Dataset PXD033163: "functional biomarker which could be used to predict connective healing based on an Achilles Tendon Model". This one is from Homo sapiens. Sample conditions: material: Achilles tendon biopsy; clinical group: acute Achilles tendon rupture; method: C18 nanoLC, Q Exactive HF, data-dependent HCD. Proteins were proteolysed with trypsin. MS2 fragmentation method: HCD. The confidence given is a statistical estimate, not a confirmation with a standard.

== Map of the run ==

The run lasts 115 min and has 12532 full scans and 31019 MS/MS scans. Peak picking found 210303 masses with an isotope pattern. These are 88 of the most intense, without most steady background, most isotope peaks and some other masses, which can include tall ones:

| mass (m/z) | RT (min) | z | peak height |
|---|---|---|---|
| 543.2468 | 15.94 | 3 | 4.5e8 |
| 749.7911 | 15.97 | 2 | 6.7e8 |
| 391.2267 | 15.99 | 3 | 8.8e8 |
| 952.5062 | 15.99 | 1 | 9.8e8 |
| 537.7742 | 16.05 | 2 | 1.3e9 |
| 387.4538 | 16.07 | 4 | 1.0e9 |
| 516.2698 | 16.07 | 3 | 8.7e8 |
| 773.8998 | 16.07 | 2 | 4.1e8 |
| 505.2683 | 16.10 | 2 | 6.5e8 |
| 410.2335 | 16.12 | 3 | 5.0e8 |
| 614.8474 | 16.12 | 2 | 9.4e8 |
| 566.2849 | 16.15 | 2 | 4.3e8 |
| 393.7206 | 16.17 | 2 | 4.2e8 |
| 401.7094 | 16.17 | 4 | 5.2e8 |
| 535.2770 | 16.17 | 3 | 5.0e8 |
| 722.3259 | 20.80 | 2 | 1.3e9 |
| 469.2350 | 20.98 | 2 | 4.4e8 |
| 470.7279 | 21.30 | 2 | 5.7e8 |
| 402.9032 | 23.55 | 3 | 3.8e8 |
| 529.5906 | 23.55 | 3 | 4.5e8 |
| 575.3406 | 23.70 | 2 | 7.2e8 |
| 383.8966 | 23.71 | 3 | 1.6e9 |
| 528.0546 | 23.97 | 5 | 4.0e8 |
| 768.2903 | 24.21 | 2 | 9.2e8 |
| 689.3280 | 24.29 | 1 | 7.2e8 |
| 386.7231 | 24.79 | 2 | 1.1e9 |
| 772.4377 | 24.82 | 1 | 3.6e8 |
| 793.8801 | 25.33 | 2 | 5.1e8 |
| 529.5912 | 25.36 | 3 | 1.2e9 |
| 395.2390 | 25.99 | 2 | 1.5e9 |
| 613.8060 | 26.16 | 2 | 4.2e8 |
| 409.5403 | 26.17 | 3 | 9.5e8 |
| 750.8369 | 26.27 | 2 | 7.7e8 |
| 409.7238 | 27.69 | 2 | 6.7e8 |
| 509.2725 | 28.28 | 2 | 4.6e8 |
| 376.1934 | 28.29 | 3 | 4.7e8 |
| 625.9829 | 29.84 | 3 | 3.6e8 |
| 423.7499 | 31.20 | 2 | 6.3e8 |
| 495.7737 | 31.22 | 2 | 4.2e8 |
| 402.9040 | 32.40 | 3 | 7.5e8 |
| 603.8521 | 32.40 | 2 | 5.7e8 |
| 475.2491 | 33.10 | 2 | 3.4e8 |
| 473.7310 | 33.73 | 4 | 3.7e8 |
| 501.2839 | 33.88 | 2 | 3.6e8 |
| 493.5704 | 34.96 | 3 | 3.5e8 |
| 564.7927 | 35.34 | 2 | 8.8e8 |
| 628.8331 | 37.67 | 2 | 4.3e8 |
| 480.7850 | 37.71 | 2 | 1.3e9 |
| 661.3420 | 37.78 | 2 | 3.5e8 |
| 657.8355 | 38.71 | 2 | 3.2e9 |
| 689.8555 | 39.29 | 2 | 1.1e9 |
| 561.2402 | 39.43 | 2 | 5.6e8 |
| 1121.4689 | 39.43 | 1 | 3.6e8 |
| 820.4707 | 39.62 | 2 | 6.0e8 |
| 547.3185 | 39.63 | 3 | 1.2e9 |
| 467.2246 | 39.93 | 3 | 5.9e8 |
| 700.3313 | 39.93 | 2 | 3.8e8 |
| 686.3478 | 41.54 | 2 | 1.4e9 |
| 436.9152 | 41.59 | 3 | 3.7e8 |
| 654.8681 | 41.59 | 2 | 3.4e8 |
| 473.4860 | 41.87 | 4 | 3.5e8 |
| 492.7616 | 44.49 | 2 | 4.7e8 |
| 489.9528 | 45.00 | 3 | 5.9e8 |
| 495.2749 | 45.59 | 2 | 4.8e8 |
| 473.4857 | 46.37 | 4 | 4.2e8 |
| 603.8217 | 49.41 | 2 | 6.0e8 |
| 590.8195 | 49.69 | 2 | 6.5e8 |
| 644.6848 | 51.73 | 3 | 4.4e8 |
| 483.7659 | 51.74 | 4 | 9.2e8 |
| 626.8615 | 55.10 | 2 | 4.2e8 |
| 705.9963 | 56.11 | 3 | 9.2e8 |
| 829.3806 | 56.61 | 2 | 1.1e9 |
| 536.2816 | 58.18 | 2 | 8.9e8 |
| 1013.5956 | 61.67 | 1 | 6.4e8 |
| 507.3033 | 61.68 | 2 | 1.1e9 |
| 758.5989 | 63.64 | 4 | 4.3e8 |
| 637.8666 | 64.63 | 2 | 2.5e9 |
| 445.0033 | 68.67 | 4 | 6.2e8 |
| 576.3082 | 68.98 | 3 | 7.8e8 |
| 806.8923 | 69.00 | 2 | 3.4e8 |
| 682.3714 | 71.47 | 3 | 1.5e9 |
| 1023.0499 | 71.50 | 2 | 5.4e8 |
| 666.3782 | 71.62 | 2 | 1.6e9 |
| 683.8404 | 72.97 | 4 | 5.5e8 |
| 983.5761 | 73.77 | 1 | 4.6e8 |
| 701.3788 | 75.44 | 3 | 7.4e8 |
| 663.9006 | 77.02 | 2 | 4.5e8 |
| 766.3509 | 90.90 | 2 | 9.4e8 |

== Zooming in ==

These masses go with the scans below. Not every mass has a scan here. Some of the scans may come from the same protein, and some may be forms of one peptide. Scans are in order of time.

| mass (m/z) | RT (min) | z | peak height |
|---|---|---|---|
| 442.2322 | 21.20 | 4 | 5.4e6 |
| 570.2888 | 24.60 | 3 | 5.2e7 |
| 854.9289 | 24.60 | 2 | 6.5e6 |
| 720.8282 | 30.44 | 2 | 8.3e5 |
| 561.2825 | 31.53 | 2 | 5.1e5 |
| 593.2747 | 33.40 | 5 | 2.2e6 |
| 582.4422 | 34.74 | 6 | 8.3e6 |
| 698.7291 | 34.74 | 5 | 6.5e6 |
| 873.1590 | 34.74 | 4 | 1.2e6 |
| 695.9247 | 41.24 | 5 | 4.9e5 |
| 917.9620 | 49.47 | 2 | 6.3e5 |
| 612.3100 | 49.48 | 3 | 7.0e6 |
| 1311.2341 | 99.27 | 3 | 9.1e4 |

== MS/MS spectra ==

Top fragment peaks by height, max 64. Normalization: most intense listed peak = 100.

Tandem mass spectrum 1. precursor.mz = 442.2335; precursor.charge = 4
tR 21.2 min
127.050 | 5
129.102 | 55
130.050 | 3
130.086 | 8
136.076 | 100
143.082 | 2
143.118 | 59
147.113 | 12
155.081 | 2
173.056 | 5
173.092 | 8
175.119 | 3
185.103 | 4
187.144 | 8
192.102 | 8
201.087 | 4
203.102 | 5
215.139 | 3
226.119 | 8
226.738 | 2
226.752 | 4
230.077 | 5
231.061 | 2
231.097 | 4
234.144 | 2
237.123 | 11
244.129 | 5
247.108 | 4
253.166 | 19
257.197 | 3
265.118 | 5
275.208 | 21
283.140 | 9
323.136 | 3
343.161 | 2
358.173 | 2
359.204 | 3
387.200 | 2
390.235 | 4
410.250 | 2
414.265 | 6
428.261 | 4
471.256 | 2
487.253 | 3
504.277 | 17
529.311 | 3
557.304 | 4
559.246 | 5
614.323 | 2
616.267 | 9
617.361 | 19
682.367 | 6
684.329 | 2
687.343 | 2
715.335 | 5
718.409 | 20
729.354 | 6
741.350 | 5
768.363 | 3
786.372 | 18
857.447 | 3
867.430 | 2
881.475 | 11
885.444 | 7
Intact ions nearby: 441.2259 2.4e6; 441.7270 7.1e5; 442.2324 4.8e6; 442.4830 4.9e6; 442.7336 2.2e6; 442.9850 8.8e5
Candidate: [+57.0215]-LRTEGDGVYTLNDKK
Match confidence: 0.65
Alternative assignments: none
Labelled peaks: y1 at 147.113 | y2 at 275.208 | y3 at 390.235 | y4 at 504.277 | y5 at 617.361 | y6 at 718.409 | y7 at 881.475 | b3 at 428.261 | b4 at 557.304 | b5 at 614.323 | b6 at 729.354 | b7 at 786.372 | b8 at 885.444 | y1-H2O at 129.102 | y1-NH3 at 130.086 | y2-H2O at 257.197 | y4-NH3 at 487.253 | y4-NH3^2 at 244.129 | b3-H2O at 410.250 | b7-H2O at 768.363 | b8-H2O at 867.430 | a1 at 143.118 | a4 at 529.311 | a8 at 857.447 | int(GD) at 173.056 | int(TL-CO) at 187.144 | int(TE-CO) at 203.102 | int(TL) at 215.139 | int(ND) at 230.077 | int(TE) at 231.097 | int(YT-CO) at 237.123 | int(YT-H2O) at 247.108 | int(YT) at 265.118 | int(LND) at 343.161 | int(NDK) at 358.173 | int(RTE) at 387.200 | int(LNDK) at 471.256 | immonium Y at 136.076

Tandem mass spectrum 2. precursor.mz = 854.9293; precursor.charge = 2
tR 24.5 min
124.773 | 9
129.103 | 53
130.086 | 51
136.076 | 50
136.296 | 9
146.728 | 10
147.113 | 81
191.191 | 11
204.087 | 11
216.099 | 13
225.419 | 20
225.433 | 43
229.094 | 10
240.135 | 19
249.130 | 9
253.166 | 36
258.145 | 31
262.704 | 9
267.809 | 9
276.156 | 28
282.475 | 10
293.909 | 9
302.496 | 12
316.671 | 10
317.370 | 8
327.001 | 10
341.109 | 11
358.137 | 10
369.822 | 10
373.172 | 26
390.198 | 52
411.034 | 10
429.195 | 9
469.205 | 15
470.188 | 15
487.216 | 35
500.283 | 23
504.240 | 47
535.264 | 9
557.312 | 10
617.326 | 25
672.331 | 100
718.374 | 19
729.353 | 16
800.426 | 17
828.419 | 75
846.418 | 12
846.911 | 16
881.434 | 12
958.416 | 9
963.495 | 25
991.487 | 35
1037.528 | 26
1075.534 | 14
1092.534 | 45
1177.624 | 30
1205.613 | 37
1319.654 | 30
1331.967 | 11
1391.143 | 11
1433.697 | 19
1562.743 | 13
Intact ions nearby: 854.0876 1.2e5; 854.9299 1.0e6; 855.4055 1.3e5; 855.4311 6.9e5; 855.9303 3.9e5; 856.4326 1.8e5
Candidate: LRTEGDGVYTLNNEK
Match confidence: 0.99
Alternative assignments: none
Labelled peaks: y1 at 147.113 | y2 at 276.156 | y3 at 390.198 | y4 at 504.240 | y5 at 617.326 | y6 at 718.374 | y7 at 881.434 | y9 at 1037.528 | b4 at 500.283 | b6 at 672.331 | b7 at 729.353 | b8 at 828.419 | b9 at 991.487 | b10 at 1092.534 | b11 at 1205.613 | b12 at 1319.654 | b13 at 1433.697 | b14 at 1562.743 | y1-H2O at 129.103 | y1-NH3 at 130.086 | y2-H2O at 258.145 | y3-NH3 at 373.172 | y4-NH3 at 487.216 | b2-NH3 at 253.166 | a8 at 800.426 | a9 at 963.495 | a11 at 1177.624 | p-NH3^2 at 846.418 | int(NN) at 229.094 | int(NNE) at 358.137 | immonium Y at 136.076

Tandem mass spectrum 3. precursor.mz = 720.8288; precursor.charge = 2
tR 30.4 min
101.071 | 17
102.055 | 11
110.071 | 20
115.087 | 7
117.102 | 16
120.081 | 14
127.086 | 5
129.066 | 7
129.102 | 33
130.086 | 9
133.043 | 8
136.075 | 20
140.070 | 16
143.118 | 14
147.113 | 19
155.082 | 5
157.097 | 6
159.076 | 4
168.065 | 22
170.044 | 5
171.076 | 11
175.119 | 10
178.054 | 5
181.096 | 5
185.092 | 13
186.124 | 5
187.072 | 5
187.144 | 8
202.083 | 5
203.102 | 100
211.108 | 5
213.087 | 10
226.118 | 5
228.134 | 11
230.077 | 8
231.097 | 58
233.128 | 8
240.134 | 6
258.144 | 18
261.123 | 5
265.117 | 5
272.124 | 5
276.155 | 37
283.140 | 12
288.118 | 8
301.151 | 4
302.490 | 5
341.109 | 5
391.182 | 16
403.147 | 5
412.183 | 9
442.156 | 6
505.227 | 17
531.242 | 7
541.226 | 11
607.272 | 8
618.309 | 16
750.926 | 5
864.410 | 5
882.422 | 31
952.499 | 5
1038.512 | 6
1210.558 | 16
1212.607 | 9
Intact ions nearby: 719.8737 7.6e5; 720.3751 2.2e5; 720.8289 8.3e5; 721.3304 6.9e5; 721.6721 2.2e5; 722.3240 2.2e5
Candidate: TEGDGVYTLNN[+0.9840]EK
Match confidence: 0.99
Alternative assignments: none
Labelled peaks: y1 at 147.113 | y2 at 276.155 | y3 at 391.182 | y4 at 505.227 | y5 at 618.309 | y7 at 882.422 | y9 at 1038.512 | y11 at 1210.558 | b2 at 231.097 | b3 at 288.118 | b4 at 403.147 | y1-H2O at 129.102 | y1-NH3 at 130.086 | y2-H2O at 258.144 | y7-H2O at 864.410 | b2-H2O at 213.087 | b5-H2O at 442.156 | b6-H2O at 541.226 | a2 at 203.102 | int(GV) at 157.097 | int(EG-CO) at 159.076 | int(EG) at 187.072 | int(NN[+0.9840]-CO) at 202.083 | int(LN) at 228.134 | int(NN[+0.9840]) at 230.077 | int(YT) at 265.117 | int(DGV) at 272.124 | immonium E at 102.055 | immonium Y at 136.075

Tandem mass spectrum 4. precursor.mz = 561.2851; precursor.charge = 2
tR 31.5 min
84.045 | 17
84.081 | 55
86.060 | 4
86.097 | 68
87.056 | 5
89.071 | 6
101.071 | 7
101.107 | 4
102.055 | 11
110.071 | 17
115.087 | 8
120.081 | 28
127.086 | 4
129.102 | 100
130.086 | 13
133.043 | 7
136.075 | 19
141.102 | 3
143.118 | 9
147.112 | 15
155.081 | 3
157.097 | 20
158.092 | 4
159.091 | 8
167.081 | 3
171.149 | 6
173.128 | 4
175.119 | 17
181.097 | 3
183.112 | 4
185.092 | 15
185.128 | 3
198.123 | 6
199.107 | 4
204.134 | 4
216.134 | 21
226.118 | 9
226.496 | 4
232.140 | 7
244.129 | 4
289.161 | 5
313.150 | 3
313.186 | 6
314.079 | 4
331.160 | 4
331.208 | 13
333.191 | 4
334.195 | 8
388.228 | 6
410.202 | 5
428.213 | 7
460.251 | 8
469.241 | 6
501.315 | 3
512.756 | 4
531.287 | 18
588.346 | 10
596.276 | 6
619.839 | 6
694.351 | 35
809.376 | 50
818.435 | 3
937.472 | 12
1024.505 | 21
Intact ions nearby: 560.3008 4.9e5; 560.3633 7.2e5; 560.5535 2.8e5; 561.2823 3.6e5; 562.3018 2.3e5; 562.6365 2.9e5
Candidate: PSKDYAEVGR
Match confidence: 0.99
Alternative assignments: none
Labelled peaks: y1 at 175.119 | y2 at 232.140 | y3 at 331.208 | y4 at 460.251 | y5 at 531.287 | y6 at 694.351 | y7 at 809.376 | y8 at 937.472 | y8^2 at 469.241 | y9 at 1024.505 | y9^2 at 512.756 | b2 at 185.092 | b3 at 313.186 | b4 at 428.213 | y1-NH3 at 158.092 | b2-H2O at 167.081 | b4-H2O at 410.202 | a2 at 157.097 | int(SKD-H2O) at 313.150 | int(SKD) at 331.160 | immonium E-H2O at 84.045 | immonium K-NH3 at 84.081 | immonium K at 101.107 | immonium E at 102.055 | immonium Y at 136.075

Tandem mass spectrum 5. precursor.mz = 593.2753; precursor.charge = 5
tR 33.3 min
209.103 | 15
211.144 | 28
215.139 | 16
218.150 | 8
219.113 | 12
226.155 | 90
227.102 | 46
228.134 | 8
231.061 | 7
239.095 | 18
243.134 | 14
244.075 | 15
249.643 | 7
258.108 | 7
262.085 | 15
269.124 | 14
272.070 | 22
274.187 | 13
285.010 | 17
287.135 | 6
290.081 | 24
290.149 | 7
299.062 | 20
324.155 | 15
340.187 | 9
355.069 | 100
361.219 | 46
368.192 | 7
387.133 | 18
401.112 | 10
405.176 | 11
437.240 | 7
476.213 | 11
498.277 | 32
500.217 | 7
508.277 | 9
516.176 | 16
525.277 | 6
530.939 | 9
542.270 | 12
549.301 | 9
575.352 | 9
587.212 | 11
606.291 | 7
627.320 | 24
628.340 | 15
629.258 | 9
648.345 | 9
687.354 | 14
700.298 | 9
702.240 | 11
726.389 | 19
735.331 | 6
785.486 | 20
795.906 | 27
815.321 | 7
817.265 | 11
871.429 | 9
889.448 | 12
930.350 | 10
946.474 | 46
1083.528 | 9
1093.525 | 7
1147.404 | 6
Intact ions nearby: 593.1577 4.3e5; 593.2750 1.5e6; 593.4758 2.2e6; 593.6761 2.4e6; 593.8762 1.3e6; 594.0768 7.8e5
Candidate: LPEC[+57.0215]EADDGC[+57.0215]PKPPEIAHGYVEHSVR
Match confidence: 0.99
Alternative assignments: none
Labelled peaks: y2 at 274.187 | y3 at 361.219 | y4 at 498.277 | y4^2 at 249.643 | y5 at 627.320 | y6 at 726.389 | y7 at 889.448 | y8 at 946.474 | y9 at 1083.528 | y9^2 at 542.270 | y14^2 at 795.906 | y14^3 at 530.939 | b2 at 211.144 | b3 at 340.187 | b4 at 500.217 | b5 at 629.258 | b6 at 700.298 | b7 at 815.321 | b8 at 930.350 | b10 at 1147.404 | int(PPE) at 324.155 | int(PEC[+57.0215]) at 387.133 | int(PPEI) at 437.240 | int(PPEIA) at 508.277 | int(PEC[+57.0215]E) at 516.176 | int(PKPPE) at 549.301 | int(PEC[+57.0215]EA) at 587.212 | int(PEC[+57.0215]EAD) at 702.240

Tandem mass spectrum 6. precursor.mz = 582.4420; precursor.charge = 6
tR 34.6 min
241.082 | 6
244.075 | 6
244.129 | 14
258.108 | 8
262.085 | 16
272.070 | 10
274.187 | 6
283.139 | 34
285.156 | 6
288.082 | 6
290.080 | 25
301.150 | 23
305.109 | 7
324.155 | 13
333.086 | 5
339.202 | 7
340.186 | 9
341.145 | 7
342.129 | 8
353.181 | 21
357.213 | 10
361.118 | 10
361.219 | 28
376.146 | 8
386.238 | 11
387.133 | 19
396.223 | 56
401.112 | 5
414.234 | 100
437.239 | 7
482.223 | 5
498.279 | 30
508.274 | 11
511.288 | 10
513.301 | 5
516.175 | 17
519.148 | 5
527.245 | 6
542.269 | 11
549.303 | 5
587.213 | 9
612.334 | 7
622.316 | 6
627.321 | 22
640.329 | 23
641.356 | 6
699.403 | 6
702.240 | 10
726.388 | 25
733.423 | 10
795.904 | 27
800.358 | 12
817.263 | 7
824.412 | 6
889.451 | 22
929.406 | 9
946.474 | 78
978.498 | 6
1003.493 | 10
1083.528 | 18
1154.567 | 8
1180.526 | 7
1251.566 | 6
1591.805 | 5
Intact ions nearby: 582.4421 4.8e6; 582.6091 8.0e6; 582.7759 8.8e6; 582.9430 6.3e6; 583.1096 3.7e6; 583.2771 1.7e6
Candidate: [+57.0215]-AVGDKLPEC[+57.0215]EADDGC[+57.0215]PKPPEIAHGYVEHSVR
Match confidence: 0.35
Alternative assignments: none
Labelled peaks: y2 at 274.187 | y3 at 361.219 | y4 at 498.279 | y5 at 627.321 | y6 at 726.388 | y7 at 889.451 | y8 at 946.474 | y9 at 1083.528 | y9^2 at 542.269 | y10 at 1154.567 | y14^2 at 795.904 | b3 at 285.156 | b6 at 641.356 | int(DDG) at 288.082 | int(GDK) at 301.150 | int(PPE) at 324.155 | int(DGC[+57.0215]) at 333.086 | int(LPE) at 340.186 | int(DKL) at 357.213 | int(C[+57.0215]EA) at 361.118 | int(PEC[+57.0215]) at 387.133 | int(GDKL) at 414.234 | int(PPEI) at 437.239 | int(PPEIA) at 508.274 | int(PEC[+57.0215]E) at 516.175 | int(PKPPE) at 549.303 | int(PEC[+57.0215]EA) at 587.213 | int(PEC[+57.0215]EAD) at 702.240

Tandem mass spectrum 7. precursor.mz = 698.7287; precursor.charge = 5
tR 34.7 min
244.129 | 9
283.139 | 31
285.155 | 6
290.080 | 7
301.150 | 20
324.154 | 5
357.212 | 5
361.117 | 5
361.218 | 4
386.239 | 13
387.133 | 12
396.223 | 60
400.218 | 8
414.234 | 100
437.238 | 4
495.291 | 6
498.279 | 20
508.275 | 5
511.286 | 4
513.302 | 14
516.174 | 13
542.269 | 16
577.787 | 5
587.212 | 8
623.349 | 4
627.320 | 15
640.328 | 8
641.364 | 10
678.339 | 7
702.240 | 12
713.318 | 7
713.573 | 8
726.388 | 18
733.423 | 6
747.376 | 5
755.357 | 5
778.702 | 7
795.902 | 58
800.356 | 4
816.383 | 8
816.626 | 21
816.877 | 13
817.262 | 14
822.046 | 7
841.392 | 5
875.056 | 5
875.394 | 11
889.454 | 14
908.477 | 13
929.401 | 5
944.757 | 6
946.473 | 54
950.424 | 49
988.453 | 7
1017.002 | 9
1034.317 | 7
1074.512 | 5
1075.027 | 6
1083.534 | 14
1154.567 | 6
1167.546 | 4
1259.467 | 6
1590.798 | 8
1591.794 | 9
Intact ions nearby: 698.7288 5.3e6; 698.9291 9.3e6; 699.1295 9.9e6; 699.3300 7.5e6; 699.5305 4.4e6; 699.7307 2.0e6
Relative to scan 5, the neutral mass is about 527.27 Da heavier. Recurring here: scan 5's y4, y5, y6, y7, y8, y9, y9^2 and y14^2.
Candidate: [+57.0215]-AVGDKLPEC[+57.0215]EADDGC[+57.0215]PKPPEIAHGYVEHSVR
Match confidence: 0.60
Alternative assignments: none
Labelled peaks: y3 at 361.218 | y4 at 498.279 | y5 at 627.320 | y6 at 726.388 | y7 at 889.454 | y8 at 946.473 | y9 at 1083.534 | y9^2 at 542.269 | y10 at 1154.567 | y10^2 at 577.787 | y13^2 at 747.376 | y14 at 1590.798 | y14^2 at 795.902 | y16^2 at 908.477 | y18^2 at 1017.002 | y18^3 at 678.339 | y19^2 at 1074.512 | y21^2 at 1167.546 | y21^3 at 778.702 | y23^3 at 875.056 | b3 at 285.155 | b6 at 641.364 | b6-H2O at 623.349 | int(DK) at 244.129 | int(EC[+57.0215]) at 290.080 | int(GDK) at 301.150 | int(PPE) at 324.154 | int(DKL) at 357.212 | int(C[+57.0215]EA) at 361.117 | int(PEC[+57.0215]) at 387.133 | int(VGDK) at 400.218 | int(GDKL) at 414.234 | int(PPEI) at 437.238 | int(PPEIA) at 508.275 | int(PEC[+57.0215]E) at 516.174 | int(PEC[+57.0215]EA) at 587.212 | int(PEC[+57.0215]EAD) at 702.240 | y23^3 isotope at 875.394 | y14 isotope at 1591.794

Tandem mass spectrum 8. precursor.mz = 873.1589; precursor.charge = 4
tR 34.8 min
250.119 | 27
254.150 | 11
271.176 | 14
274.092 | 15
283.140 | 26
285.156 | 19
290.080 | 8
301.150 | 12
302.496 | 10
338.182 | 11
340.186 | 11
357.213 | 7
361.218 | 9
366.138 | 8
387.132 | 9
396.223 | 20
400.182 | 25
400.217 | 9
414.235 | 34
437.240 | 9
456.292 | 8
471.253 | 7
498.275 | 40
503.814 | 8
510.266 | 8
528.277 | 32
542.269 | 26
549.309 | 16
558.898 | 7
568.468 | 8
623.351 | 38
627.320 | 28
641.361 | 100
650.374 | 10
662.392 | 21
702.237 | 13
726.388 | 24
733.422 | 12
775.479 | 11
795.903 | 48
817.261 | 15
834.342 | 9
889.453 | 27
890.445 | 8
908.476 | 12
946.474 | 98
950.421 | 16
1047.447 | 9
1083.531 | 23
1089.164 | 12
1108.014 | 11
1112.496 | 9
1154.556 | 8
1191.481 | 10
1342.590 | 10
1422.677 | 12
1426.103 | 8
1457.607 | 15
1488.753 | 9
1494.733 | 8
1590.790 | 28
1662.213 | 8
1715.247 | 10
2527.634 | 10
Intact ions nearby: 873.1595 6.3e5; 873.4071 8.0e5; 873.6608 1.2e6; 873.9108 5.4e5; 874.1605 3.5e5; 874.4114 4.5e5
Compared with scan 5, this peptide measures about 527.27 Da heavier. Recurring here: that scan's y4, y5, y6, y7, y8, y9, y9^2 and y14^2. Moved by the same mass: scan 5's b7 to 1342.590 (b12 here), b8 to 1457.607 (b13 here).
Candidate: [+57.0215]-AVGDKLPEC[+57.0215]EADDGC[+57.0215]PKPPEIAHGYVEHSVR
Match confidence: 0.75
Alternative assignments: none
Labelled peaks: y3 at 361.218 | y4 at 498.275 | y5 at 627.320 | y6 at 726.388 | y7 at 889.453 | y8 at 946.474 | y9 at 1083.531 | y9^2 at 542.269 | y14 at 1590.790 | y14^2 at 795.903 | y16^2 at 908.476 | b3 at 285.156 | b4 at 400.182 | b5 at 528.277 | b6 at 641.361 | b12 at 1342.590 | b13 at 1457.607 | b17^2 at 950.421 | b5-H2O at 510.266 | b6-H2O at 623.351 | int(EC[+57.0215]) at 290.080 | int(GDK) at 301.150 | int(LPE) at 340.186 | int(DKL) at 357.213 | int(PEC[+57.0215]) at 387.132 | int(VGDK) at 400.217 | int(GDKL) at 414.235 | int(PPEI) at 437.240 | int(PEC[+57.0215]EAD) at 702.237

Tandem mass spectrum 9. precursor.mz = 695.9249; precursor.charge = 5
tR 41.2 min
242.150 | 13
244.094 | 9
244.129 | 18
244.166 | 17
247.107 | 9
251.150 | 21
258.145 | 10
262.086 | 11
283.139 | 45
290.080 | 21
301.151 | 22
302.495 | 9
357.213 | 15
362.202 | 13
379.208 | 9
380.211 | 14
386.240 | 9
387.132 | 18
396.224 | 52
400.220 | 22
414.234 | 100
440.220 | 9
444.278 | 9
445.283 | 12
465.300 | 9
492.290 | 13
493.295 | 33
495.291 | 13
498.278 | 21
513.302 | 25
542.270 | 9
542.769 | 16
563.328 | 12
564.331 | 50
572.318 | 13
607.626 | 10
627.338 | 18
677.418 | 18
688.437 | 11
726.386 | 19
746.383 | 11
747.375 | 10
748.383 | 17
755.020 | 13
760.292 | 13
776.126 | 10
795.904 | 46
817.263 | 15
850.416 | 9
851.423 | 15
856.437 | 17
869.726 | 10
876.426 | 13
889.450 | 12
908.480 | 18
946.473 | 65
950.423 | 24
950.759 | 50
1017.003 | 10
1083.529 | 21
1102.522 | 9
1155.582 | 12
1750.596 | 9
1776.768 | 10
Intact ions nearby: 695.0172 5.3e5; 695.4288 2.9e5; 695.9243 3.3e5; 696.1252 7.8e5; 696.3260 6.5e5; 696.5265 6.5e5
Candidate: [+43.0058]-AVGDKLPEC[+57.0215]EADDGC[+57.0215]PKPPEIAHGYVEHSVR
Match confidence: 0.20
Alternative assignments: AVGDK[+43.0058]LPEC[+57.0215]EADDGC[+57.0215]PKPPEIAHGYVEHSVR (confidence 0.20)
Same sequence; the site is what is uncertain.
Labelled peaks for the leading candidate: y4 at 498.278 | y6 at 726.386 | y7 at 889.450 | y8 at 946.473 | y9 at 1083.529 | y9^2 at 542.270 | y13^2 at 747.375 | y14^2 at 795.904 | y16^2 at 908.480 | y18^2 at 1017.003 | y20^3 at 755.020 | b6 at 627.338 | b26^3 at 950.423 | int(GDK) at 301.151 | int(DKL) at 357.213 | int(IAHG) at 379.208 | int(PEC[+57.0215]) at 387.132 | int(VGDK) at 400.220 | int(GDKL) at 414.234 | b26^3 isotope at 950.759

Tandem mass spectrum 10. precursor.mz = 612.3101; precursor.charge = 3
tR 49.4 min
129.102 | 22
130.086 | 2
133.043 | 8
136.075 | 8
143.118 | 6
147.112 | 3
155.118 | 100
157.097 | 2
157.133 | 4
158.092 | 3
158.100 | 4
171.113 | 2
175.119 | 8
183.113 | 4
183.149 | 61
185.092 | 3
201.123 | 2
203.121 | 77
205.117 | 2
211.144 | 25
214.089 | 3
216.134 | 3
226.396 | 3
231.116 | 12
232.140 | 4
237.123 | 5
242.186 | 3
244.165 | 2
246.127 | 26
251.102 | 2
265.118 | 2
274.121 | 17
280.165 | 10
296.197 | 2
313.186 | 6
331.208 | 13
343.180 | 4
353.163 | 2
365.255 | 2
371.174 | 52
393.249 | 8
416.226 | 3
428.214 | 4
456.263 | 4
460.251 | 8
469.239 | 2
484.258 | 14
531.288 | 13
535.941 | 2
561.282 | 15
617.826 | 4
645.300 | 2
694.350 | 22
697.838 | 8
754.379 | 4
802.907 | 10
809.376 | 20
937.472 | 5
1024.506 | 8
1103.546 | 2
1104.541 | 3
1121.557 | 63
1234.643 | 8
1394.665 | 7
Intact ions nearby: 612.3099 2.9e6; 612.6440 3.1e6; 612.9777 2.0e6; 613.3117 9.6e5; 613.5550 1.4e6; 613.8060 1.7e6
Against scan 4, the neutral mass is about 713.35 Da heavier. The peaks in common include that scan's y3, y4, y5, y6, y7, y8, y8^2 and y9.
Candidate: VMPIC[+57.0215]LPSKDYAEVGR
Match confidence: 0.99
Alternative assignments: none
Labelled peaks: y1 at 175.119 | y2 at 232.140 | y3 at 331.208 | y4 at 460.251 | y5 at 531.288 | y6 at 694.350 | y7 at 809.376 | y8 at 937.472 | y8^2 at 469.239 | y9 at 1024.506 | y10 at 1121.557 | y10^2 at 561.282 | y11 at 1234.643 | y11^2 at 617.826 | y12 at 1394.665 | y12^2 at 697.838 | y13^2 at 754.379 | y14^2 at 802.907 | b2 at 231.116 | y1-NH3 at 158.092 | y10-H2O at 1103.546 | a2 at 203.121 | int(VG-CO) at 129.102 | int(VG) at 157.097 | int(PI-CO) at 183.149 | int(PS) at 185.092 | int(PI) at 211.144 | int(SK) at 216.134 | int(IC[+57.0215]-CO) at 246.127 | int(IC[+57.0215]) at 274.121 | int(PSK) at 313.186 | int(PIC[+57.0215]) at 371.174 | int(PSKD) at 428.214 | int(PIC[+57.0215]L) at 484.258 | immonium C(cam) at 133.043 | immonium Y at 136.075 | y10-H2O isotope at 1104.541

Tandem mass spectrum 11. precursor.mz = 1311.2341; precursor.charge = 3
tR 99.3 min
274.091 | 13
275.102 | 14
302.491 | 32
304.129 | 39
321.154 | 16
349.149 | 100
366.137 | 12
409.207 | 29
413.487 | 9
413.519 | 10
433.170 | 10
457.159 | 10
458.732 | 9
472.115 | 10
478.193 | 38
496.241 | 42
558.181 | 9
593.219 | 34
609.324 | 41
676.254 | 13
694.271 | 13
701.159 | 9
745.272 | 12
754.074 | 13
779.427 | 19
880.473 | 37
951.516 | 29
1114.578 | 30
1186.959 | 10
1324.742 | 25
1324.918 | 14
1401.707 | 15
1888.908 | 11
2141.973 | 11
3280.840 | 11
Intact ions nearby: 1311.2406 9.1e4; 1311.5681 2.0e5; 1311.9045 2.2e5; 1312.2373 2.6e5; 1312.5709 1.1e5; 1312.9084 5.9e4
Candidate: [+57.0215]-YQEDTC[+57.0215]YGDAGSAFAVHDLEEDTWYATGILSFDK
Match confidence: 0.40
Alternative assignments: none
Labelled peaks: y3 at 409.207 | y4 at 496.241 | y5 at 609.324 | y7 at 779.427 | y8 at 880.473 | y9 at 951.516 | y10 at 1114.578 | y12 at 1401.707 | b2 at 349.149 | b3 at 478.193 | b4 at 593.219 | b5 at 694.271 | b5-H2O at 676.254 | a2 at 321.154

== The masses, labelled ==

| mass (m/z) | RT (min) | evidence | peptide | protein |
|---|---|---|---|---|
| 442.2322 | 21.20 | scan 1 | [+57.0215]-LRTEGDGVYTLNDKK (uncertain) | HP (or a close relative), if the peptide is right |
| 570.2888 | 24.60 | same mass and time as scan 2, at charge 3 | LRTEGDGVYTLNNEK | HP |
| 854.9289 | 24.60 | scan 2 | LRTEGDGVYTLNNEK | HP |
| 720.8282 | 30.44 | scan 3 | TEGDGVYTLNN[+0.9840]EK | HP |
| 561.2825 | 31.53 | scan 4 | PSKDYAEVGR | HP |
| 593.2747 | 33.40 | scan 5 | LPEC[+57.0215]EADDGC[+57.0215]PKPPEIAHGYVEHSVR | HP |
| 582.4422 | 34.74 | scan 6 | [+57.0215]-AVGDKLPEC[+57.0215]EADDGC[+57.0215]PKPPEIAHGYVEHSVR (only a guess) | HP, if the peptide is right |
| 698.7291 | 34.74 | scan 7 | [+57.0215]-AVGDKLPEC[+57.0215]EADDGC[+57.0215]PKPPEIAHGYVEHSVR (uncertain) | HP, if the peptide is right |
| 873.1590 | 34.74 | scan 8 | [+57.0215]-AVGDKLPEC[+57.0215]EADDGC[+57.0215]PKPPEIAHGYVEHSVR (uncertain) | HP, if the peptide is right |
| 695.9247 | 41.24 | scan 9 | [+43.0058]-AVGDKLPEC[+57.0215]EADDGC[+57.0215]PKPPEIAHGYVEHSVR (only a guess) | HP, if the peptide is right |
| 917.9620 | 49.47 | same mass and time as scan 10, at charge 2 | VMPIC[+57.0215]LPSKDYAEVGR | HP |
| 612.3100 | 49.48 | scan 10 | VMPIC[+57.0215]LPSKDYAEVGR | HP |
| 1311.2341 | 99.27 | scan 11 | [+57.0215]-YQEDTC[+57.0215]YGDAGSAFAVHDLEEDTWYATGILSFDK (only a guess) | HP, if the peptide is right |

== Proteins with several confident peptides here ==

- Scans 2, 3, 4, 5 and 10: 5 peptides of Haptoglobin (HP, P00738). These scans cover residues 83-108, 117-131 and 262-277 of its 406 residues. Scans 1, 6, 7, 8, 9 and 11 may belong here too.